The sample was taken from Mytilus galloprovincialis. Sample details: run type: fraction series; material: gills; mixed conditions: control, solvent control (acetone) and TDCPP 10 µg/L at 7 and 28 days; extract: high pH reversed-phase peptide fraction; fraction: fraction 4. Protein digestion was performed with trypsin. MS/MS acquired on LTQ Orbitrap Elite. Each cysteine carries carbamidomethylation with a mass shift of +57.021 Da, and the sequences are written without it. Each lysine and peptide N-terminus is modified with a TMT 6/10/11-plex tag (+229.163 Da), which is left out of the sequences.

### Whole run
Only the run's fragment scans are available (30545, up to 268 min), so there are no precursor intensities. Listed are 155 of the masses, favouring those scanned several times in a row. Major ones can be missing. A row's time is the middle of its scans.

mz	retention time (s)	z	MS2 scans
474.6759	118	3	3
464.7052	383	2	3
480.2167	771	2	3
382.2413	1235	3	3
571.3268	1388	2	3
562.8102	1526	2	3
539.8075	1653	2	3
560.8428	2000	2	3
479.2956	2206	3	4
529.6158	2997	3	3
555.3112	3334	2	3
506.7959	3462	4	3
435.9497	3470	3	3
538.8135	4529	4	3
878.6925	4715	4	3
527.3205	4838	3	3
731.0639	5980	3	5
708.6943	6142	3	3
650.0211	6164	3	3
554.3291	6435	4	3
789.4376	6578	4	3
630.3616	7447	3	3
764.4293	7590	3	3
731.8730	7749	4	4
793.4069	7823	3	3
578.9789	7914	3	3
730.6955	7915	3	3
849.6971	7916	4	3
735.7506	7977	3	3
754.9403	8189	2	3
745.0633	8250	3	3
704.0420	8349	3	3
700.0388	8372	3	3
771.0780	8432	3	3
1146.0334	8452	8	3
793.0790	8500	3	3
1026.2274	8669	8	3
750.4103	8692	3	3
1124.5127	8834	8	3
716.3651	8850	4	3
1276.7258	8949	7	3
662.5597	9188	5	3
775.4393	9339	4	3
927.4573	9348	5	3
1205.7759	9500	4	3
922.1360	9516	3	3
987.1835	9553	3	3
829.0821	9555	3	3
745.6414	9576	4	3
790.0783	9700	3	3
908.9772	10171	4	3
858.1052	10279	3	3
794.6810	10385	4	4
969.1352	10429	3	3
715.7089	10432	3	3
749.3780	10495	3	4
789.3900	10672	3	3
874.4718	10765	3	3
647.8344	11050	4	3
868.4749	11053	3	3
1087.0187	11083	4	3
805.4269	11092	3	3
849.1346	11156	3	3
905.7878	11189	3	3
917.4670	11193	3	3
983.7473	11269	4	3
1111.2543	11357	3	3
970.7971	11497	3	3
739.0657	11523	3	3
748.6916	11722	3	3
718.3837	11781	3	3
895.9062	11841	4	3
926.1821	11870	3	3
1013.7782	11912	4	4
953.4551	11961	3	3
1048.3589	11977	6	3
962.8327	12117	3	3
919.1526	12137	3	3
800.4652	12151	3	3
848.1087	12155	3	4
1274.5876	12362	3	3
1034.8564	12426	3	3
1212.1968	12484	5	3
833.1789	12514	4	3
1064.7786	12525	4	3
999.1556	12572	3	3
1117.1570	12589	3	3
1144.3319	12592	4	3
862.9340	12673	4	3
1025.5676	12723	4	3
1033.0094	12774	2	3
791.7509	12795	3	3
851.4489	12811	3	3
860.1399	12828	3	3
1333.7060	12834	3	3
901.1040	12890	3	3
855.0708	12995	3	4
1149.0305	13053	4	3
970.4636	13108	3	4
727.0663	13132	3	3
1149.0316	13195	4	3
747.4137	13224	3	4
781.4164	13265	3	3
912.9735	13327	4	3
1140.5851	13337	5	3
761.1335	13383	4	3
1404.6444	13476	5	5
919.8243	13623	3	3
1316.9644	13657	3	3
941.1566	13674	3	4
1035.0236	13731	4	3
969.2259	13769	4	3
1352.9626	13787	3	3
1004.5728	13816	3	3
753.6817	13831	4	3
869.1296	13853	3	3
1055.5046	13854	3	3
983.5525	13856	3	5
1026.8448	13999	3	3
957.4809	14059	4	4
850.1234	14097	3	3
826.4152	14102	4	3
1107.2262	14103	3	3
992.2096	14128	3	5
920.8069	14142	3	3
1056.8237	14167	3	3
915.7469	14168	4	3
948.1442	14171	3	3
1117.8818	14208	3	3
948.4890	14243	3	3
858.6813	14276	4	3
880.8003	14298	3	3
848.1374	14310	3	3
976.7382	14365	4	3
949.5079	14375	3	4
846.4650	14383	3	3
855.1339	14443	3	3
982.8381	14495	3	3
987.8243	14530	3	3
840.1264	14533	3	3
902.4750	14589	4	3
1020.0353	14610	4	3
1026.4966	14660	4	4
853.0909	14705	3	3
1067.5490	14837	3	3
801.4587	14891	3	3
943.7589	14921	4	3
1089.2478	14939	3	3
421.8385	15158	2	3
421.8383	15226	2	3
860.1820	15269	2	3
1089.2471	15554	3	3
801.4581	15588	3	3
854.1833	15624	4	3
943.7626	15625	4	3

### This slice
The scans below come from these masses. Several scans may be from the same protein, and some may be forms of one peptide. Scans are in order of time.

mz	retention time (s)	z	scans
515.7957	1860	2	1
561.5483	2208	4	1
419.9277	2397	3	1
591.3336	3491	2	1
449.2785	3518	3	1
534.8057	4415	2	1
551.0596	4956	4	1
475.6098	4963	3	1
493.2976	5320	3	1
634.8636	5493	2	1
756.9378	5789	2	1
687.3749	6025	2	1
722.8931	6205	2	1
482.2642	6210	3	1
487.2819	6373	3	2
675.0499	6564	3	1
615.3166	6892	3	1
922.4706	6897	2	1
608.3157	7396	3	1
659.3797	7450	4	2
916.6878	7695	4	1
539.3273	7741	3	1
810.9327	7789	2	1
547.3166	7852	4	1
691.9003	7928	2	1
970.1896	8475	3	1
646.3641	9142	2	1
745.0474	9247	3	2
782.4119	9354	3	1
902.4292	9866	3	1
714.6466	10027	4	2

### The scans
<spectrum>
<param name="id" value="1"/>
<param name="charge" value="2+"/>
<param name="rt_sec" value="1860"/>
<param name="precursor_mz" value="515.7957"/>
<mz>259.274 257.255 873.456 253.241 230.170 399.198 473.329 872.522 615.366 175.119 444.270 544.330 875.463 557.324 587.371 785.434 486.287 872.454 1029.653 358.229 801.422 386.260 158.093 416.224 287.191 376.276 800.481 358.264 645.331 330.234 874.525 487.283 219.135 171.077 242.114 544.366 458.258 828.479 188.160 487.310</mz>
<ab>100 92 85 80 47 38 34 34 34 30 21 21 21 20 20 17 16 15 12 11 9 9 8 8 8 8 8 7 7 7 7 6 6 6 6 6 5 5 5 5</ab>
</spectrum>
Peaks accounted for: tag ion 230.170, y4-NH3 399.198, b5 615.366, y1 175.119, b4 544.330, a5 587.371, b7 785.434, b2 386.260, y1-NH3 158.093, y4 416.224, b1 287.191, a2 358.264, y7 645.331, internal GAP(ox) 242.114, b3 487.310
Leading candidate: GVTGAP(ox)GAR - medium
Protein: Collagen, type IV, alpha (MGAL_10B056450, A0A8B6EZ83), if the peptide is right

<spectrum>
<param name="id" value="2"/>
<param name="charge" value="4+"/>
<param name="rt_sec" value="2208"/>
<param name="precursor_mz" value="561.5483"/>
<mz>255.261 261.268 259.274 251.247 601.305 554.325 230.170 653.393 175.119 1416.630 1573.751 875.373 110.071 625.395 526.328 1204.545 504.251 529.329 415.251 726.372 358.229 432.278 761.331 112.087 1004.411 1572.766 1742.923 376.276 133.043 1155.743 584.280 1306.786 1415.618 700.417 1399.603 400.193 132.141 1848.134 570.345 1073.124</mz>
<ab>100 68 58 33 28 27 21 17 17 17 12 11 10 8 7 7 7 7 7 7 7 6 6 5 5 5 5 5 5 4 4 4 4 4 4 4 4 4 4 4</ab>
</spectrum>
Peaks accounted for: y5 601.305, b4-NH3 554.325, tag ion 230.170, b5-NH3 653.393, y1 175.119, y11 1573.751, y7 875.373, y4 504.251, b3 415.251, b2 358.229, y6 761.331, imm. R-NH3 112.087, y8 1004.411, imm. C(cam) 133.043, y5-NH3 584.280, y3-NH3 400.193, internal PDK 570.345
Leading candidate: GAGRVPDKENCPSNQR - high
Protein: Uncharacterized protein (MGAL_10B088874, A0A8B6CMI3)

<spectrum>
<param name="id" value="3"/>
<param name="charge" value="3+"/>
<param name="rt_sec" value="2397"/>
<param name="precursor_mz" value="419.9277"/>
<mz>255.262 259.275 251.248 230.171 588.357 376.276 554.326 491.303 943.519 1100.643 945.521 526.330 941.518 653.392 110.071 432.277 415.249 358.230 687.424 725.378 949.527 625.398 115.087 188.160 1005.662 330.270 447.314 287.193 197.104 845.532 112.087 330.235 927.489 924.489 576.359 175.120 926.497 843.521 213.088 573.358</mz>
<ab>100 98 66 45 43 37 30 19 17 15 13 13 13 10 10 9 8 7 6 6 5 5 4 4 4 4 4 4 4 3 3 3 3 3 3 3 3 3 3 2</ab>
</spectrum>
Compared with scan 2, this peptide measures about 985.40 Da lighter. The peaks in common include that scan's b2 and b3. Moved by the same mass: scan 2's y11 to 588.357 (y3 here).
Peaks accounted for: tag ion 230.171, y3 588.357, y1 376.276, b4-NH3 554.326, y2 491.303, b5-NH3 653.392, b3 415.249, b2 358.230, y4 687.424, b1 287.193, imm. R-NH3 112.087, a2 330.235, y5 843.521
Leading candidate: GAGRVPDK - high
Protein: Uncharacterized protein (MGAL_10B088874, A0A8B6CMI3)

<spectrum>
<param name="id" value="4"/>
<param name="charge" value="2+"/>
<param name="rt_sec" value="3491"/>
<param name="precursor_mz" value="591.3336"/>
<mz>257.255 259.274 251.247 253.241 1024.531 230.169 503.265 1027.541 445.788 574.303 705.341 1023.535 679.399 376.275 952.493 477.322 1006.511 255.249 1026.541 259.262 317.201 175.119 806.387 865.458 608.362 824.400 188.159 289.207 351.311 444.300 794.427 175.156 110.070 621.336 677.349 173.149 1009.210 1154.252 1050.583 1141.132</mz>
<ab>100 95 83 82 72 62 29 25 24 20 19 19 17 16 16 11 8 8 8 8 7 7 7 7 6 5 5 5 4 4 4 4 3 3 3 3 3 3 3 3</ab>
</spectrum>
Peaks accounted for: tag ion 230.169, b3 503.265, b4 574.303, b5 705.341, y4 679.399, y1 376.275, y2 477.322, b1 317.201, b6 806.387, y6 865.458, y3 608.362, a1 289.207, y5 794.427, a5 677.349
Leading candidate: SADAMTK - high
Protein: Synaptobrevin homolog YKT6 (MGAL_10B088148, A0A8B6HCS6)

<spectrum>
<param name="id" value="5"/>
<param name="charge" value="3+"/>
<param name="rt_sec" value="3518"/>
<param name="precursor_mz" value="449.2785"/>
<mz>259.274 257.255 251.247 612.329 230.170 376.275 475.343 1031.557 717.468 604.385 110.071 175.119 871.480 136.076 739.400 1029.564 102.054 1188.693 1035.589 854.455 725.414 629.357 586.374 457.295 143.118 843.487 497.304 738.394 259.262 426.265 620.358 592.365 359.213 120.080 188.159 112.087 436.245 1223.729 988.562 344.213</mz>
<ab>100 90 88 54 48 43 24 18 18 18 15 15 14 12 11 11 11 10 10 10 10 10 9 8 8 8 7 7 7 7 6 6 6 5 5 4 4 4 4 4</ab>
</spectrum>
Peaks accounted for: b4-NH3 612.329, tag ion 230.170, y1 376.275, y2 475.343, y4 717.468, y3 604.385, b6 871.480, imm. E 102.054, b6-NH3 854.455, b5-NH3 725.414, b4 629.357, y3-H2O 586.374, a6 843.487, b3-NH3 497.304, b2-NH3 426.265, imm. R-NH3 112.087, b6++ 436.245
Leading candidate: GRADIEVK - high
Protein: Major vault protein (MGAL_10B015705, A0A8B6H5L2)

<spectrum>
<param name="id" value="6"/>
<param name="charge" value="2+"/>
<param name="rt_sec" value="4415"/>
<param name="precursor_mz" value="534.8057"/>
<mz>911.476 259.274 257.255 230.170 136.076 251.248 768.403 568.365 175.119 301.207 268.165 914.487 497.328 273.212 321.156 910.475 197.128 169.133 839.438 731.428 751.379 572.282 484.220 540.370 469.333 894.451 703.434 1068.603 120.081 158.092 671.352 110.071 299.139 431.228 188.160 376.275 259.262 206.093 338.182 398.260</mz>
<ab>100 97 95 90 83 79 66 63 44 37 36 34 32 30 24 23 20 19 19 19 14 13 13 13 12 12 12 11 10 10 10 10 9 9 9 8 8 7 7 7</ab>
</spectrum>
Peaks accounted for: tag ion 230.170, imm. Y 136.076, y6 768.403, b4 568.365, y1 175.119, b1 301.207, internal PVA 268.165, b3 497.328, a1 273.212, y2-NH3 321.156, b5 731.428, y6-NH3 751.379, y4 572.282, y3-NH3 484.220, a4 540.370, a3 469.333, a5 703.434, prec 1068.603, y1-NH3 158.092, y5 671.352, internal PVAY 431.228, y2 338.182, b2 398.260
Leading candidate: APVAYYR - high
Protein: Collagen, type IV, alpha (MGAL_10B056450, A0A8B6EZ83)

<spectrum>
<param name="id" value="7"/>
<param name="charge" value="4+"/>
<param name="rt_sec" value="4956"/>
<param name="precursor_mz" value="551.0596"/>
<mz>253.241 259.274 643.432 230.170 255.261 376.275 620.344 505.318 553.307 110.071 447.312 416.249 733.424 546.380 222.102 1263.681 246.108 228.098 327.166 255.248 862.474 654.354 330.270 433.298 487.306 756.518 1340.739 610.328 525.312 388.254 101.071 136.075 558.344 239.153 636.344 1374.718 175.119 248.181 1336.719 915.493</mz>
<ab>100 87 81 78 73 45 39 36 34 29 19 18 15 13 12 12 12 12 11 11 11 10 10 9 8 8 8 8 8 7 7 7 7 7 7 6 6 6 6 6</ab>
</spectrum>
Peaks accounted for: tag ion 230.170, y1 376.275, y3 620.344, y2 505.318, b2 553.307, imm. H 110.071, b1 416.249, y4 733.424, y5 862.474, b3 654.354, y2-H2O 487.306, a2 525.312, a1 388.254, imm. Q 101.071, internal AEK 558.344, b3-H2O 636.344
Leading candidate: WHTQAEKEIDEK - high
Protein: Uncharacterized protein (MGAL_10B029697, A0A8B6GZK4)

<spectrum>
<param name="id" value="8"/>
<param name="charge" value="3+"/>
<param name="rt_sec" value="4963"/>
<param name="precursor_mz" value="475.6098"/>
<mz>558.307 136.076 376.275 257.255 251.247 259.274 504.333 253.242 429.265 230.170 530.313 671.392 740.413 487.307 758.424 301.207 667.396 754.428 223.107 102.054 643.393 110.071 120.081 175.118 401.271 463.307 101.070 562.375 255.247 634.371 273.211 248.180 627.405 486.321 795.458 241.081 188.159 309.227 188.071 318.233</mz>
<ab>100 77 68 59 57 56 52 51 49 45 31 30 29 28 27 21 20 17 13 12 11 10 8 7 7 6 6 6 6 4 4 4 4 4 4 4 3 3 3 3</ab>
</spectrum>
Peaks accounted for: b3 558.307, imm. Y 136.076, y1 376.275, y2 504.333, b2 429.265, tag ion 230.170, a3 530.313, b4 671.392, b5-H2O 740.413, y2-NH3 487.307, b5 758.424, b1 301.207, y3 667.396, y4 754.428, imm. E 102.054, a4 643.393, a2 401.271, imm. Q 101.070, a1 273.211, y2-H2O 486.321
Leading candidate: AQELSYQK - high
Protein: Major vault protein (MGAL_10B015705, A0A8B6H5L2)

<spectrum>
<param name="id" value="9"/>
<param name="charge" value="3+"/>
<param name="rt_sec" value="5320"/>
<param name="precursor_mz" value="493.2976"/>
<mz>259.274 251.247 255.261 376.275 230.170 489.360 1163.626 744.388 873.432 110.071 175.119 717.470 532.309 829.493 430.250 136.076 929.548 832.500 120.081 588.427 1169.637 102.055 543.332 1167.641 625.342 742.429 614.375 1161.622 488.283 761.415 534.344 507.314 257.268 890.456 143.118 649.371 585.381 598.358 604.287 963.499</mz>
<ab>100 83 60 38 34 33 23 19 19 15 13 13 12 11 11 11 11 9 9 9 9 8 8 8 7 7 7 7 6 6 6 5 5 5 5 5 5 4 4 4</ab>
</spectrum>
Peaks accounted for: y1 376.275, tag ion 230.170, y2 489.360, b4-NH3 744.388, b5-NH3 873.432, y4 717.470, b2-NH3 532.309, imm. Y 136.076, y6 929.548, y5 832.500, y3 588.427, imm. E 102.055, y7++ 543.332, b4 761.415, b5 890.456
Leading candidate: YRPDEVLK - high
Protein: Uncharacterized protein (MGAL_10B064436, A0A8B6EPN6)

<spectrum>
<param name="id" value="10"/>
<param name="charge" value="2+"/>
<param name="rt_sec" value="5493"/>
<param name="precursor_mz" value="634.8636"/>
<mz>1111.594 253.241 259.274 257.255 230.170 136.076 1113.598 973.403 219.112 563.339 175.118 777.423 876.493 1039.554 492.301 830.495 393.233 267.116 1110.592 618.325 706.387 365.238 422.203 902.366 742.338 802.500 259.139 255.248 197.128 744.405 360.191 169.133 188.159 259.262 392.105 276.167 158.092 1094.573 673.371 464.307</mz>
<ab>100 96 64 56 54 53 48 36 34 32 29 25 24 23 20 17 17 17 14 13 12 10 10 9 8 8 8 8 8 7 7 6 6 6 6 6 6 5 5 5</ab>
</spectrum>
Peaks accounted for: tag ion 230.170, imm. Y 136.076, b3 563.339, y1 175.118, y7 777.423, y8 876.493, b2 492.301, b6 830.495, b1 393.233, y5-NH3 618.325, y6 706.387, a1 365.238, y3-NH3 422.203, a6 802.500, y2-NH3 259.139, internal PVY 360.191, y2 276.167, y1-NH3 158.092, a2 464.307
Leading candidate: YVAAPVYTR - high
Protein: Collagen, type IV, alpha (MGAL_10B056450, A0A8B6EZ83)

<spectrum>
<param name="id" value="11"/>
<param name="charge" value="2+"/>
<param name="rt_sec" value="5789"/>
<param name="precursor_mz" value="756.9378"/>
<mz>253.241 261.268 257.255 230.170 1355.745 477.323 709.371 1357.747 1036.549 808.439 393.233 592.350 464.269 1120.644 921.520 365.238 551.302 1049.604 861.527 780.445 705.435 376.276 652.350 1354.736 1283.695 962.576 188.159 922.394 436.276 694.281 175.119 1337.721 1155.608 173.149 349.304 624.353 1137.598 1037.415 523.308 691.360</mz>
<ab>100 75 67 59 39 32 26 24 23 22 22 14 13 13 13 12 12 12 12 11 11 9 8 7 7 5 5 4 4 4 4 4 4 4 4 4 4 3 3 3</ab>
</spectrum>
Peaks accounted for: tag ion 230.170, y2 477.323, b5 709.371, b8 1036.549, b6 808.439, b1 393.233, y3 592.350, b2 464.269, y9 1120.644, b7 921.520, a1 365.238, b3 551.302, y8 1049.604, y6 861.527, a6 780.445, y4 705.435, y1 376.276, b4 652.350, y7 962.576, a2 436.276, a4 624.353, b9 1137.598, a3 523.308, b5-H2O 691.360
Leading candidate: YASTGVIDTK - high
Protein: Uncharacterized protein (MGAL_10B029697, A0A8B6GZK4)

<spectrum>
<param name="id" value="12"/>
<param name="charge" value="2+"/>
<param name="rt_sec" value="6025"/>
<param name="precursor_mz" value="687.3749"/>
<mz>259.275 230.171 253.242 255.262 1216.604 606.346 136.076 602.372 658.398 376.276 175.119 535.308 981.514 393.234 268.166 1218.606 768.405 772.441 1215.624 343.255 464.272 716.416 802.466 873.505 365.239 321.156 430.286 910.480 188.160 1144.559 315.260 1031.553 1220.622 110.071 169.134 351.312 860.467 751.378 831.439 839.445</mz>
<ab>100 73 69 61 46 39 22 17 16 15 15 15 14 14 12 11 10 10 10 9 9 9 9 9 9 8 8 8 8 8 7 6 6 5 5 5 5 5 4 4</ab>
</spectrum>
Against scan 6, the neutral mass is about 305.14 Da heavier. Shared peaks include that scan's y1 and y6. Moved by the same mass: that scan's b1 to 606.346 (b4 here), b3 to 802.466 (b6 here), b4 to 873.505 (b7 here).
Peaks accounted for: tag ion 230.171, b4 606.346, imm. Y 136.076, y1 175.119, b3 535.308, y9 981.514, b1 393.234, internal APV 268.166, y6 768.405, b2 464.272, b6 802.466, b7 873.505, a1 365.239, y2-NH3 321.156, y8 910.480, y6-NH3 751.378, y7 839.445
Leading candidate: YAAAPVAYYR - high
Protein: Collagen, type IV, alpha (MGAL_10B056450, A0A8B6EZ83)

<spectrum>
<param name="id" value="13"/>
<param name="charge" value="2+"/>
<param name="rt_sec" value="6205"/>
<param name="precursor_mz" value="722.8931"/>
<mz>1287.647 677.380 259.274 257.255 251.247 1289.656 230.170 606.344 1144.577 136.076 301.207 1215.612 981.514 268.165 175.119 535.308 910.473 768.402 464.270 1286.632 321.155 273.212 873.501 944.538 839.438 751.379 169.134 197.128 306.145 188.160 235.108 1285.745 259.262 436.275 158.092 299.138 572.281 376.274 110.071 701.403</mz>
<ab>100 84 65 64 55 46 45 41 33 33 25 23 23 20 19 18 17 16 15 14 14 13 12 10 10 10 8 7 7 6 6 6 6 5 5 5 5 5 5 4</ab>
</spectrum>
Relative to scan 12, this peptide measures about 71.04 Da heavier. Recurring here: scan 12's y1, y6, y7, y8 and y9. Shifted by that mass: that scan's b1 to 464.270 (b2 here), b2 to 535.308 (b3 here), b3 to 606.344 (b4 here), b4 to 677.380 (b5 here), b6 to 873.501 (b7 here).
Peaks accounted for: b5 677.380, tag ion 230.170, b4 606.344, y10 1144.577, imm. Y 136.076, b1 301.207, y9 981.514, internal APV 268.165, y1 175.119, b3 535.308, y8 910.473, y6 768.402, b2 464.270, y2-NH3 321.155, a1 273.212, b7 873.501, b8 944.538, y7 839.438, y6-NH3 751.379, internal PV-CO 169.134, internal PV 197.128, internal YAA 306.145, internal YA 235.108, a2 436.275, y1-NH3 158.092, y4 572.281
Leading candidate: AYAAAPVAYYR - high
Protein: Collagen, type IV, alpha (MGAL_10B056450, A0A8B6EZ83)

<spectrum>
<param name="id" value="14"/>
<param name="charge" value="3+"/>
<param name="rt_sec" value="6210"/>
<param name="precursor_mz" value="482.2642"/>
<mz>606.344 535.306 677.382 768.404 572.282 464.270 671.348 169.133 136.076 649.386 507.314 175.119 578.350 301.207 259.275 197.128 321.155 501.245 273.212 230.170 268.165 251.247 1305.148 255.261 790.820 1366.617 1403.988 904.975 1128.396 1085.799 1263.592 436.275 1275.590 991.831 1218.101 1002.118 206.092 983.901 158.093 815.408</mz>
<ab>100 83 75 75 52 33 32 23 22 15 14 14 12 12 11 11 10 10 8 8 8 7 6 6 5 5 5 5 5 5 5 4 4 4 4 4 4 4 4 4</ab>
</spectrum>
Same neutral mass as scan 13, at another charge and at about the same time. Recurring here: that scan's b1, b2, b3, b4, b5, y1, y4 and y6.
Peaks accounted for: b4 606.344, b3 535.306, b5 677.382, y6 768.404, y4 572.282, b2 464.270, y5 671.348, internal PV-CO 169.133, imm. Y 136.076, a5 649.386, a3 507.314, y1 175.119, a4 578.350, b1 301.207, internal PV 197.128, y2-NH3 321.155, y3 501.245, a1 273.212, tag ion 230.170, internal APV 268.165, a2 436.275, y1-NH3 158.093
Leading candidate: AYAAAPVAYYR - high
Protein: Collagen, type IV, alpha (MGAL_10B056450, A0A8B6EZ83)

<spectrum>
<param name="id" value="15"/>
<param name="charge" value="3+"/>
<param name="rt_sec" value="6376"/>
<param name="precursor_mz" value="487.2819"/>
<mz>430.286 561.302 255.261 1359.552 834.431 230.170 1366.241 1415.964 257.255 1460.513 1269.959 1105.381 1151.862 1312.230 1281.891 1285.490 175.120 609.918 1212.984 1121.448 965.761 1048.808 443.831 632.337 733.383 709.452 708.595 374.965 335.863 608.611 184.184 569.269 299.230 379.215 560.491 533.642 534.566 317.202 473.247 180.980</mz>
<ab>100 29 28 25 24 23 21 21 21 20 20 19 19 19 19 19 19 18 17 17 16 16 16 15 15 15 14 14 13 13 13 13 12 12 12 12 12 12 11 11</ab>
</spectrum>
Peaks accounted for: b2 430.286, y5 561.302, y8 834.431, tag ion 230.170, y1 175.120, y6 632.337, y7 733.383, b5-H2O 709.452, b1 317.202
Leading candidate: SIPVTTAIESGR - high
Protein: Leucyl aminopeptidase (MGAL_10B063438, A0A8B6EFR5)

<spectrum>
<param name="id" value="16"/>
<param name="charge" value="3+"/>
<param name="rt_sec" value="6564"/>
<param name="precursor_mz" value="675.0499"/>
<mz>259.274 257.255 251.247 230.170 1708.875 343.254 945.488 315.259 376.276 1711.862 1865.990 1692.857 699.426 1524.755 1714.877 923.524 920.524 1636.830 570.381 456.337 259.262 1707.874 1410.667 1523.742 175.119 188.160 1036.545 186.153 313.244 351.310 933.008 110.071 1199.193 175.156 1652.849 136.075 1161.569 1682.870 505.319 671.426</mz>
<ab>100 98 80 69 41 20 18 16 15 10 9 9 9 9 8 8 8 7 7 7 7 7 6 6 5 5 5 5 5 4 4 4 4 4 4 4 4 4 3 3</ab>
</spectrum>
Peaks accounted for: tag ion 230.170, b1 343.254, b6 945.488, a1 315.259, y1 376.276, b4 699.426, b3 570.381, b2 456.337, b8 1161.569, y2 505.319, a4 671.426
Leading candidate: LLNEMDSEKEK - high
Protein: Major vault protein (MGAL_10B015705, A0A8B6H5L2)

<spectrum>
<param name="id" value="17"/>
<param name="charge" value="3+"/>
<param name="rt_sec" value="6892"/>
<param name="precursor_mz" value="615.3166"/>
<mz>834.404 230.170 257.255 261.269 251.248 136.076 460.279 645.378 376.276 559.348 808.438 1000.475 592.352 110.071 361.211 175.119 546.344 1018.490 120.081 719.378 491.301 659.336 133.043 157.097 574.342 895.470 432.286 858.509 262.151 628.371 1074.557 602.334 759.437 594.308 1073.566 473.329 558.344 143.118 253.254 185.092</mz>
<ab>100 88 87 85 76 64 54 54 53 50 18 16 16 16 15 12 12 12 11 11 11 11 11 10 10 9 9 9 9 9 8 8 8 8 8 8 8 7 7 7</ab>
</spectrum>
Peaks accounted for: b5 834.404, tag ion 230.170, imm. Y 136.076, b2 460.279, y4-H2O 645.378, y1 376.276, b3 559.348, y5-H2O 808.438, b7-H2O 1000.475, y3 592.352, b1 361.211, b7 1018.490, b4 719.378, y2 491.301, imm. C(cam) 133.043, internal PS-CO 157.097, y3-H2O 574.342, y6-H2O 895.470, a2 432.286, internal PS 185.092
Leading candidate: MVVCDPSYATDK - high
Protein: Rab GDP dissociation inhibitor (MGAL_10B006587, A0A8B6BG90)

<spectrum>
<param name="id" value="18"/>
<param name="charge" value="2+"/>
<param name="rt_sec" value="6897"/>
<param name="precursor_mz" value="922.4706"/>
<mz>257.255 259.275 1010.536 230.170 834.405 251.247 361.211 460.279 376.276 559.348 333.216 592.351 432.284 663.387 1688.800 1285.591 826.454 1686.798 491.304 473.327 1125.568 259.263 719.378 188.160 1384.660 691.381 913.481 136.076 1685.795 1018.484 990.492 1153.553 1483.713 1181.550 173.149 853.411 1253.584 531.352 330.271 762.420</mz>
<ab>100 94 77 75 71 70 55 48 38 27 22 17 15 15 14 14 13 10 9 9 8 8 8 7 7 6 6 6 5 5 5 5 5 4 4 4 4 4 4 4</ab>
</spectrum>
The same neutral mass as scan 17, in a different charge state and at about the same time. Shared peaks include that scan's b2, b3, b4, b5, b7, y1, y2 and y3.
Peaks accounted for: y7 1010.536, tag ion 230.170, b5 834.405, b1 361.211, b2 460.279, y1 376.276, b3 559.348, a1 333.216, y3 592.351, a2 432.284, y4 663.387, y9 1285.591, y5 826.454, y2 491.304, y8 1125.568, b4 719.378, y10 1384.660, a4 691.381, y6 913.481, imm. Y 136.076, b7 1018.484, a7 990.492, a8 1153.553, b8 1181.550, a3 531.352
Leading candidate: MVVCDPSYATDK - high
Protein: Rab GDP dissociation inhibitor (MGAL_10B006587, A0A8B6BG90)

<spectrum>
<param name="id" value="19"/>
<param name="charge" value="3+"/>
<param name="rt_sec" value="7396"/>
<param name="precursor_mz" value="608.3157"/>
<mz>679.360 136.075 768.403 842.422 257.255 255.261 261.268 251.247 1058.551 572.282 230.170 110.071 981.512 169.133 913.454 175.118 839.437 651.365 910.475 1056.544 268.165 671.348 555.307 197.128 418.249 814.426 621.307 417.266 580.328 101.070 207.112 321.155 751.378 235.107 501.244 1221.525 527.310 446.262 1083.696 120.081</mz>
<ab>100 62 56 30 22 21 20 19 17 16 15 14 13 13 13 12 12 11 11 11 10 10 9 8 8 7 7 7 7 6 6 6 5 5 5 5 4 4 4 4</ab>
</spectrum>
Relative to scan 13, this peptide measures about 378.15 Da heavier. Recurring here: scan 13's y1, y4, y6, y7, y8 and y9. Shifted by that mass: that scan's b1 to 679.360 (b5 here), b2 to 842.422 (b6 here), b3 to 913.454 (b7 here).
Peaks accounted for: b5 679.360, imm. Y 136.075, y6 768.403, b6 842.422, y4 572.282, tag ion 230.170, y9 981.512, internal PV-CO 169.133, b7 913.454, y1 175.118, y7 839.437, a5 651.365, y8 910.475, internal APV 268.165, y5 671.348, internal PV 197.128, a6 814.426, a3 417.266, internal AY-CO 207.112, y2-NH3 321.155, y6-NH3 751.378, internal AY 235.107, y3 501.244
Leading candidate: SGAYAYAAAPVAYYR - high
Protein: Collagen, type IV, alpha (MGAL_10B056450, A0A8B6EZ83)

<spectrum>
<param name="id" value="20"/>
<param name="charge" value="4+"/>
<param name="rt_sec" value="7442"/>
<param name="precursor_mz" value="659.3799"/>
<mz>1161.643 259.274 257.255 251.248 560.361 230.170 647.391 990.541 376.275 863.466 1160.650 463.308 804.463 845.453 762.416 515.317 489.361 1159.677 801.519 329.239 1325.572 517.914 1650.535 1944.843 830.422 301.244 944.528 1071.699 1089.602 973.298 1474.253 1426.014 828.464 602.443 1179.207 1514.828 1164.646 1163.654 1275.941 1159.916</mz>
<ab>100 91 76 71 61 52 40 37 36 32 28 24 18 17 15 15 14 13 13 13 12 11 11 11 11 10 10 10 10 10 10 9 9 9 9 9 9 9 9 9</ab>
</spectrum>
Peaks accounted for: y3 560.361, tag ion 230.170, y4 647.391, y1 376.275, y6 863.466, y2 463.308, y6-H2O 845.453, y5 762.416, b3 801.519, b1 329.239, a1 301.244, y7-H2O 944.528, b11-NH3++ 828.464
Leading candidate: VKDPQYDGVVIVTDSPSK - fairly high
Protein: Leucyl aminopeptidase (MGAL_10B063438, A0A8B6EFR5)

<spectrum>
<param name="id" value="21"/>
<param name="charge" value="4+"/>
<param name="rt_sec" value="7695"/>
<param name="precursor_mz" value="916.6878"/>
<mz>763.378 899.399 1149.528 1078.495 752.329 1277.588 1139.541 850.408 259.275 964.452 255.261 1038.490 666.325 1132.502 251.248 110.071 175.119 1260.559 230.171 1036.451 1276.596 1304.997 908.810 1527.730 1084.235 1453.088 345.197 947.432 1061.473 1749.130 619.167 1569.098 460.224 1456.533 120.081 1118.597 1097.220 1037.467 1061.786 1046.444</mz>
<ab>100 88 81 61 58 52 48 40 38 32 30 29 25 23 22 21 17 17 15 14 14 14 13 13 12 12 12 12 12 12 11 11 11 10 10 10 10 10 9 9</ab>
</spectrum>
Peaks accounted for: y7 763.378, b5 899.399, y11 1149.528, y10 1078.495, b4 752.329, y12 1277.588, y8 850.408, y9 964.452, y6 666.325, y11-NH3 1132.502, imm. H 110.071, y1 175.119, y12-NH3 1260.559, tag ion 230.171, b6 1036.451, b1 345.197, y9-NH3 947.432, y10-NH3 1061.473, b2 460.224, imm. F 120.081
Leading candidate: DDYEFHTGKSEYEDVLQANNSPSTMTAR - fairly high
Protein: Leucyl aminopeptidase (MGAL_10B063438, A0A8B6EFR5)

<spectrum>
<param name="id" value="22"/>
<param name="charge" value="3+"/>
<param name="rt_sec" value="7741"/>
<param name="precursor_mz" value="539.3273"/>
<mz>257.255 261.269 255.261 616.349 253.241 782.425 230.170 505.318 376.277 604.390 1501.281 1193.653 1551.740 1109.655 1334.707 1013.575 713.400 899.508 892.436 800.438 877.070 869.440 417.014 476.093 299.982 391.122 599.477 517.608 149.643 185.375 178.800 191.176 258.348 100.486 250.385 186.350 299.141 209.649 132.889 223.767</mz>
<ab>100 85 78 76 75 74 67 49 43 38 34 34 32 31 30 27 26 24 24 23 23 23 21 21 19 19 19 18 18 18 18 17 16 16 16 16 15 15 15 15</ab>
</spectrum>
Peaks accounted for: b4 616.349, b6-H2O 782.425, tag ion 230.170, y2 505.318, y1 376.277, y3 604.390, b5 713.400, b7 899.508, b6 800.438
Leading candidate: TVADPSVLVEK - high
Protein: Bifunctional purine biosynthesis protein ATIC (MGAL_10B056765, A0A8B6CPA4)

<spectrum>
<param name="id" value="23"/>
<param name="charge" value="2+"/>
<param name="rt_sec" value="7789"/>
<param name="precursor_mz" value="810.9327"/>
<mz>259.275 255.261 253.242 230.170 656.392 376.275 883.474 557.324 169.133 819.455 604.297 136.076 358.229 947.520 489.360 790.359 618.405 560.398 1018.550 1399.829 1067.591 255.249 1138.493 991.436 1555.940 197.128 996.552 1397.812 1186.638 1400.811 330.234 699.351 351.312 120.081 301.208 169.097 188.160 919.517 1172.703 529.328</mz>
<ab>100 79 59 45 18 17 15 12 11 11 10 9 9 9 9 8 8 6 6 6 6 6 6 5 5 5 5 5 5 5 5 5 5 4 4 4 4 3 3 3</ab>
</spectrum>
Peaks accounted for: tag ion 230.170, b6 656.392, b5 557.324, b7 819.455, imm. Y 136.076, b2 358.229, b8 947.520, b9 1018.550, b11 1186.638, a2 330.234, a8 919.517, a5 529.328
Leading candidate: GAAGAVYQAPAPVYG - high
Protein: Collagen, type IV, alpha (MGAL_10B056450, A0A8B6EZ83)

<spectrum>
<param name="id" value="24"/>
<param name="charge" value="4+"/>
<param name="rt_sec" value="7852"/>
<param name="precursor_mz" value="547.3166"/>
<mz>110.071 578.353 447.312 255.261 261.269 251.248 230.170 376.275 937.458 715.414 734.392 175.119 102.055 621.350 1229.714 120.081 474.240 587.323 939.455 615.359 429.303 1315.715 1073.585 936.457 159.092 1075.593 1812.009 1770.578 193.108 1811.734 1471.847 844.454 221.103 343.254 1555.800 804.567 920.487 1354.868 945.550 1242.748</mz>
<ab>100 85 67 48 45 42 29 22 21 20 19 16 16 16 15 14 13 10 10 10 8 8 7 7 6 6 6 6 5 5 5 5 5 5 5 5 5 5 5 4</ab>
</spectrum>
Peaks accounted for: imm. H 110.071, y3 578.353, y2 447.312, tag ion 230.170, y1 376.275, y4 715.414, imm. E 102.055, b7 1229.714, b7++ 615.359, y2-H2O 429.303, b9 1471.847, y5 844.454, b1 343.254
Leading candidate: LKAEAEEIEHMAK - high
Protein: Major vault protein (MGAL_10B015705, A0A8B6H5L2)

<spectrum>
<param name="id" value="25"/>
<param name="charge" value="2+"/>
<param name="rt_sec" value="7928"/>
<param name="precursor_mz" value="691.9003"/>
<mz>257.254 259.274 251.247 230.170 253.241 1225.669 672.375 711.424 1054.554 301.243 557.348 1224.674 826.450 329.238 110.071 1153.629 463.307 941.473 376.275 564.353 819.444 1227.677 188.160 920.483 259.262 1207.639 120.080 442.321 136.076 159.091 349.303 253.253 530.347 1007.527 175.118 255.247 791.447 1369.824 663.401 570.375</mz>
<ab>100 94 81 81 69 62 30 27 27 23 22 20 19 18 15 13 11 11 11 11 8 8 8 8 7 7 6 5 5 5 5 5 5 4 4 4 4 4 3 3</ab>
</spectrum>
Peaks accounted for: tag ion 230.170, b4 672.375, y4 711.424, y7 1054.554, a1 301.243, b3 557.348, y5 826.450, b1 329.238, y2 463.307, y6 941.473, y1 376.275, y3 564.353, b5 819.444, b6 920.483, imm. F 120.080, b2 442.321, b7 1007.527, a5 791.447
Leading candidate: VLDDFTSK - high
Protein: Synaptobrevin homolog YKT6 (MGAL_10B088148, A0A8B6HCS6)

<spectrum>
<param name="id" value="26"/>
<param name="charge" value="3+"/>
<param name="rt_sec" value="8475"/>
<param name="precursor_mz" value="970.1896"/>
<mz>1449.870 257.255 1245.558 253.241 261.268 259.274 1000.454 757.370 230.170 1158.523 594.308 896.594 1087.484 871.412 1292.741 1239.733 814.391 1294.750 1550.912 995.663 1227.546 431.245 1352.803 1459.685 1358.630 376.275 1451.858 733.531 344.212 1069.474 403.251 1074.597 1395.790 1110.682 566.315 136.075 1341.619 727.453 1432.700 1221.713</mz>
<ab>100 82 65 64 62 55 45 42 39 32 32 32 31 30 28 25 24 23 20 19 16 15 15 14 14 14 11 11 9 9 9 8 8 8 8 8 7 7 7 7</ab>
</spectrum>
Peaks accounted for: y8 1449.870, b10 1245.558, b7 1000.454, b4 757.370, tag ion 230.170, b9 1158.523, b3 594.308, y3 896.594, b8 1087.484, b6 871.412, y6 1239.733, b5 814.391, y9 1550.912, y4 995.663, b10-H2O 1227.546, b2 431.245, y7 1352.803, b12 1459.685, b11 1358.630, y1 376.275, y2 733.531, b1 344.212, b8-H2O 1069.474, a2 403.251, y5 1110.682, a3 566.315, imm. Y 136.075, b11-NH3 1341.619, y6-H2O 1221.713
Leading candidate: NSYYGGESASITPLEDVYKK - high
Protein: Rab GDP dissociation inhibitor (MGAL_10B006587, A0A8B6BG90)

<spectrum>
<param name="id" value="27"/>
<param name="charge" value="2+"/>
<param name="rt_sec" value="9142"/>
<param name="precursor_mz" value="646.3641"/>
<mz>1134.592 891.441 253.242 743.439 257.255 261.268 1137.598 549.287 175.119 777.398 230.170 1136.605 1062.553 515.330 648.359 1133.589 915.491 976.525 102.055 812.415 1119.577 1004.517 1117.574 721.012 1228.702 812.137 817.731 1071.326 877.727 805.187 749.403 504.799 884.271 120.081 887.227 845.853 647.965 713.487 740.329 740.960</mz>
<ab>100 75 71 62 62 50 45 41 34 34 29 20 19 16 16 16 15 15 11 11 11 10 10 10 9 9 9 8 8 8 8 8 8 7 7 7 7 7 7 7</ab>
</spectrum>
Peaks accounted for: b6 891.441, y6 743.439, b3 549.287, y1 175.119, b5 777.398, tag ion 230.170, y4 515.330, b4 648.359, y8 915.491, a7 976.525, imm. E 102.055, b7 1004.517, a5 749.403, imm. F 120.081
Leading candidate: FGDVENLIR - high
Protein: Uncharacterized protein (MGAL_10B029697, A0A8B6GZK4)

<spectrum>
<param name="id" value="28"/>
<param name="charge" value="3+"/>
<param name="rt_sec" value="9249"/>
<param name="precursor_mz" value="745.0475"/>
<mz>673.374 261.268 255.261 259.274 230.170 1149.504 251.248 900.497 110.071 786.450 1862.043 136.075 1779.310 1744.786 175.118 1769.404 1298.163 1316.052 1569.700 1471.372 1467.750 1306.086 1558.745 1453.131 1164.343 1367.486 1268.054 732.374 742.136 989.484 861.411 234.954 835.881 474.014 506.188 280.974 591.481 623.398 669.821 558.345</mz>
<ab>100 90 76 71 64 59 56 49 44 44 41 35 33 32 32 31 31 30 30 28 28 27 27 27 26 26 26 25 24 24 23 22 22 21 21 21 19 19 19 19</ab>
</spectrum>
Peaks accounted for: b5 673.374, tag ion 230.170, y10 1149.504, b7 900.497, b6 786.450, y1 175.118, y7 732.374, y9 989.484, y8 861.411, b4 558.345
Leading candidate: ISGADINAICQEAGMQAVR - high
Protein: 26S proteasome regulatory subunit 6B (MGAL_10B004106, A0A8B6BZU0)

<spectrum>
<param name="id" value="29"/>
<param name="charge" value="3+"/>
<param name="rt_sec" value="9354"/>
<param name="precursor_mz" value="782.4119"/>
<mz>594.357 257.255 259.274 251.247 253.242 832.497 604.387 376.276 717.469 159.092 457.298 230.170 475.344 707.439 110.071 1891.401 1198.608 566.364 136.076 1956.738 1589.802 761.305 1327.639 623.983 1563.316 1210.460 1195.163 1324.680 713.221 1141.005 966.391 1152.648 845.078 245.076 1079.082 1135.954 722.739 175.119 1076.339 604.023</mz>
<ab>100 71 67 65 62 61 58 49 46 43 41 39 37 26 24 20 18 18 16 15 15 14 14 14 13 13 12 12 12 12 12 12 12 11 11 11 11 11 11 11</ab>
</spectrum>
Peaks accounted for: b3 594.357, y5 832.497, y3 604.387, y1 376.276, y4 717.469, imm. W 159.092, b2 457.298, tag ion 230.170, y2 475.344, b4 707.439, imm. H 110.071, b9 1198.608, a3 566.364, b10 1327.639, internal DE 245.076
Leading candidate: LNHLGTSMDEWDIEVK - high
Protein: Uncharacterized protein (MGAL_10B029697, A0A8B6GZK4)

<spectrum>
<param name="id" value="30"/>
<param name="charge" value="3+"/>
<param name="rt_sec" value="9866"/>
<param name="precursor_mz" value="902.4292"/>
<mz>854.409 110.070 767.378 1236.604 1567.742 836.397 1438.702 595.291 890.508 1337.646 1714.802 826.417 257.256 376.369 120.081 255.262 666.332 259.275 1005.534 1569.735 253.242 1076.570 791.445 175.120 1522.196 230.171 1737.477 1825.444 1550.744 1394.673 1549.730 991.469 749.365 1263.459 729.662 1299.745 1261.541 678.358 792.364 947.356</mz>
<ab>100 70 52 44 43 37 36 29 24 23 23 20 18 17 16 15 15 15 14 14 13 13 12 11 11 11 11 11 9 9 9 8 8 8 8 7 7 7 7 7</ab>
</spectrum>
Peaks accounted for: b6 854.409, imm. H 110.070, b5 767.378, y10 1236.604, y13 1567.742, b6-H2O 836.397, y12 1438.702, b3 595.291, y7 890.508, y11 1337.646, y14 1714.802, a6 826.417, imm. F 120.081, b4 666.332, y8 1005.534, y9 1076.570, y6 791.445, y1 175.120, tag ion 230.171, y13-H2O isotope 1550.744, y13-H2O 1549.730, b7 991.469, b5-H2O 749.365, y5 678.358
Leading candidate: SYDATSHFETTCADVIQVFER - high
Protein: Rab GDP dissociation inhibitor (MGAL_10B006587, A0A8B6BG90)

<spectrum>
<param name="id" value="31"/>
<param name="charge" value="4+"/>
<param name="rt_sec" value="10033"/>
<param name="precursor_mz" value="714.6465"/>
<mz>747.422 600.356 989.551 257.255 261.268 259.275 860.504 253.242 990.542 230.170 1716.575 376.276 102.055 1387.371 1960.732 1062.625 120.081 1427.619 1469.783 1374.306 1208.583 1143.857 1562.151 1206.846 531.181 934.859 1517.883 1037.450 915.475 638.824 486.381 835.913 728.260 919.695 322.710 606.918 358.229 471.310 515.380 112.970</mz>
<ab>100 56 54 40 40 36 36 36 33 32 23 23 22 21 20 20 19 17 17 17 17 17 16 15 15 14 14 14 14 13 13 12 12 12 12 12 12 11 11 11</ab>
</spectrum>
Peaks accounted for: b4 747.422, b3 600.356, b6 989.551, b5 860.504, tag ion 230.170, y1 376.276, imm. E 102.055, imm. F 120.081, b1 358.229, b2 471.310
Leading candidate: QLEFLEVQEEYIKDEQK - fairly high
Protein: 26S proteasome regulatory subunit 6B (MGAL_10B004106, A0A8B6BZU0)

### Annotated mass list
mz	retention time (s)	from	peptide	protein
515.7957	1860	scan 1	GVTGAP(ox)GAR (uncertain)	Collagen, type IV, alpha (A0A8B6EZ83), if the peptide is right
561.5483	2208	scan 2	GAGRVPDKENCPSNQR	Uncharacterized protein (A0A8B6CMI3)
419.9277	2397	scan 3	GAGRVPDK	Uncharacterized protein (A0A8B6CMI3)
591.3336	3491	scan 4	SADAMTK	Synaptobrevin homolog YKT6 (A0A8B6HCS6)
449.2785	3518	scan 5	GRADIEVK	Major vault protein (A0A8B6H5L2)
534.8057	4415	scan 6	APVAYYR	Collagen, type IV, alpha (A0A8B6EZ83)
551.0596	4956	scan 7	WHTQAEKEIDEK	Uncharacterized protein (A0A8B6GZK4)
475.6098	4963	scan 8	AQELSYQK	Major vault protein (A0A8B6H5L2)
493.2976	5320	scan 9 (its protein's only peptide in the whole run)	YRPDEVLK	Uncharacterized protein (A0A8B6EPN6) (rests on one peptide)
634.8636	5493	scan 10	YVAAPVYTR	Collagen, type IV, alpha (A0A8B6EZ83)
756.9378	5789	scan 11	YASTGVIDTK	Uncharacterized protein (A0A8B6GZK4)
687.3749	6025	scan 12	YAAAPVAYYR	Collagen, type IV, alpha (A0A8B6EZ83)
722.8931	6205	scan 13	AYAAAPVAYYR	Collagen, type IV, alpha (A0A8B6EZ83)
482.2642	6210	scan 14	AYAAAPVAYYR	Collagen, type IV, alpha (A0A8B6EZ83)
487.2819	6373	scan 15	SIPVTTAIESGR	Leucyl aminopeptidase (A0A8B6EFR5)
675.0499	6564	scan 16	LLNEMDSEKEK	Major vault protein (A0A8B6H5L2)
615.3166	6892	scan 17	MVVCDPSYATDK	Rab GDP dissociation inhibitor (A0A8B6BG90)
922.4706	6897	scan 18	MVVCDPSYATDK	Rab GDP dissociation inhibitor (A0A8B6BG90)
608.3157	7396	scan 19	SGAYAYAAAPVAYYR	Collagen, type IV, alpha (A0A8B6EZ83)
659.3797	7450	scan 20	VKDPQYDGVVIVTDSPSK	Leucyl aminopeptidase (A0A8B6EFR5)
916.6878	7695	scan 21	DDYEFHTGKSEYEDVLQANNSPSTMTAR	Leucyl aminopeptidase (A0A8B6EFR5)
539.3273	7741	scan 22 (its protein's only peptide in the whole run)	TVADPSVLVEK	Bifunctional purine biosynthesis protein ATIC (A0A8B6CPA4) (rests on one peptide)
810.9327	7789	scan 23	GAAGAVYQAPAPVYG	Collagen, type IV, alpha (A0A8B6EZ83)
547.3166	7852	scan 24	LKAEAEEIEHMAK	Major vault protein (A0A8B6H5L2)
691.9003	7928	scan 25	VLDDFTSK	Synaptobrevin homolog YKT6 (A0A8B6HCS6)
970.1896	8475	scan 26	NSYYGGESASITPLEDVYKK	Rab GDP dissociation inhibitor (A0A8B6BG90)
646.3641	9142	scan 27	FGDVENLIR	Uncharacterized protein (A0A8B6GZK4)
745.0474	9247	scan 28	ISGADINAICQEAGMQAVR	26S proteasome regulatory subunit 6B (A0A8B6BZU0)
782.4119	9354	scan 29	LNHLGTSMDEWDIEVK	Uncharacterized protein (A0A8B6GZK4)
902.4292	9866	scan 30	SYDATSHFETTCADVIQVFER	Rab GDP dissociation inhibitor (A0A8B6BG90)
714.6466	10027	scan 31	QLEFLEVQEEYIKDEQK	26S proteasome regulatory subunit 6B (A0A8B6BZU0)

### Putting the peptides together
- Scans 2 and 3: 2 peptides of Uncharacterized protein (MGAL_10B088874, A0A8B6CMI3). These scans cover residues 62-77 of its 149 residues.
- Scans 4 and 25: 2 peptides of Synaptobrevin homolog YKT6 (MGAL_10B088148, A0A8B6HCS6). These scans cover residues 98-105 and 136-142 of its 199 residues.
- Scans 5, 8, 16 and 24: 4 peptides of Major vault protein (MGAL_10B015705, A0A8B6H5L2). These scans cover residues 522-532, 575-587, 596-603 and 615-622 of its 684 residues.
- Scans 6, 10, 12, 13, 14, 19 and 23: 6 peptides of Collagen, type IV, alpha (MGAL_10B056450, A0A8B6EZ83). These scans cover residues 66-80, 264-278 and 280-288 of its 292 residues. Scan 1 may belong here too.
- Scans 7, 11, 27 and 29: 4 peptides of Uncharacterized protein (MGAL_10B029697, A0A8B6GZK4). These scans cover residues 110-118, 242-257, 260-271 and 396-405 of its 434 residues.
- Scans 15, 20 and 21: 3 peptides of Leucyl aminopeptidase (MGAL_10B063438, A0A8B6EFR5). These scans cover residues 16-33, 168-179 and 430-457 of its 518 residues.
- Scans 17, 18, 26 and 30: 3 peptides of Rab GDP dissociation inhibitor (MGAL_10B006587, A0A8B6BG90). These scans cover residues 36-55, 278-289 and 402-422 of its 440 residues.
- Scans 28 and 31: 2 peptides of 26S proteasome regulatory subunit 6B (MGAL_10B004106, A0A8B6BZU0). These scans cover residues 49-65 and 369-387 of its 417 residues.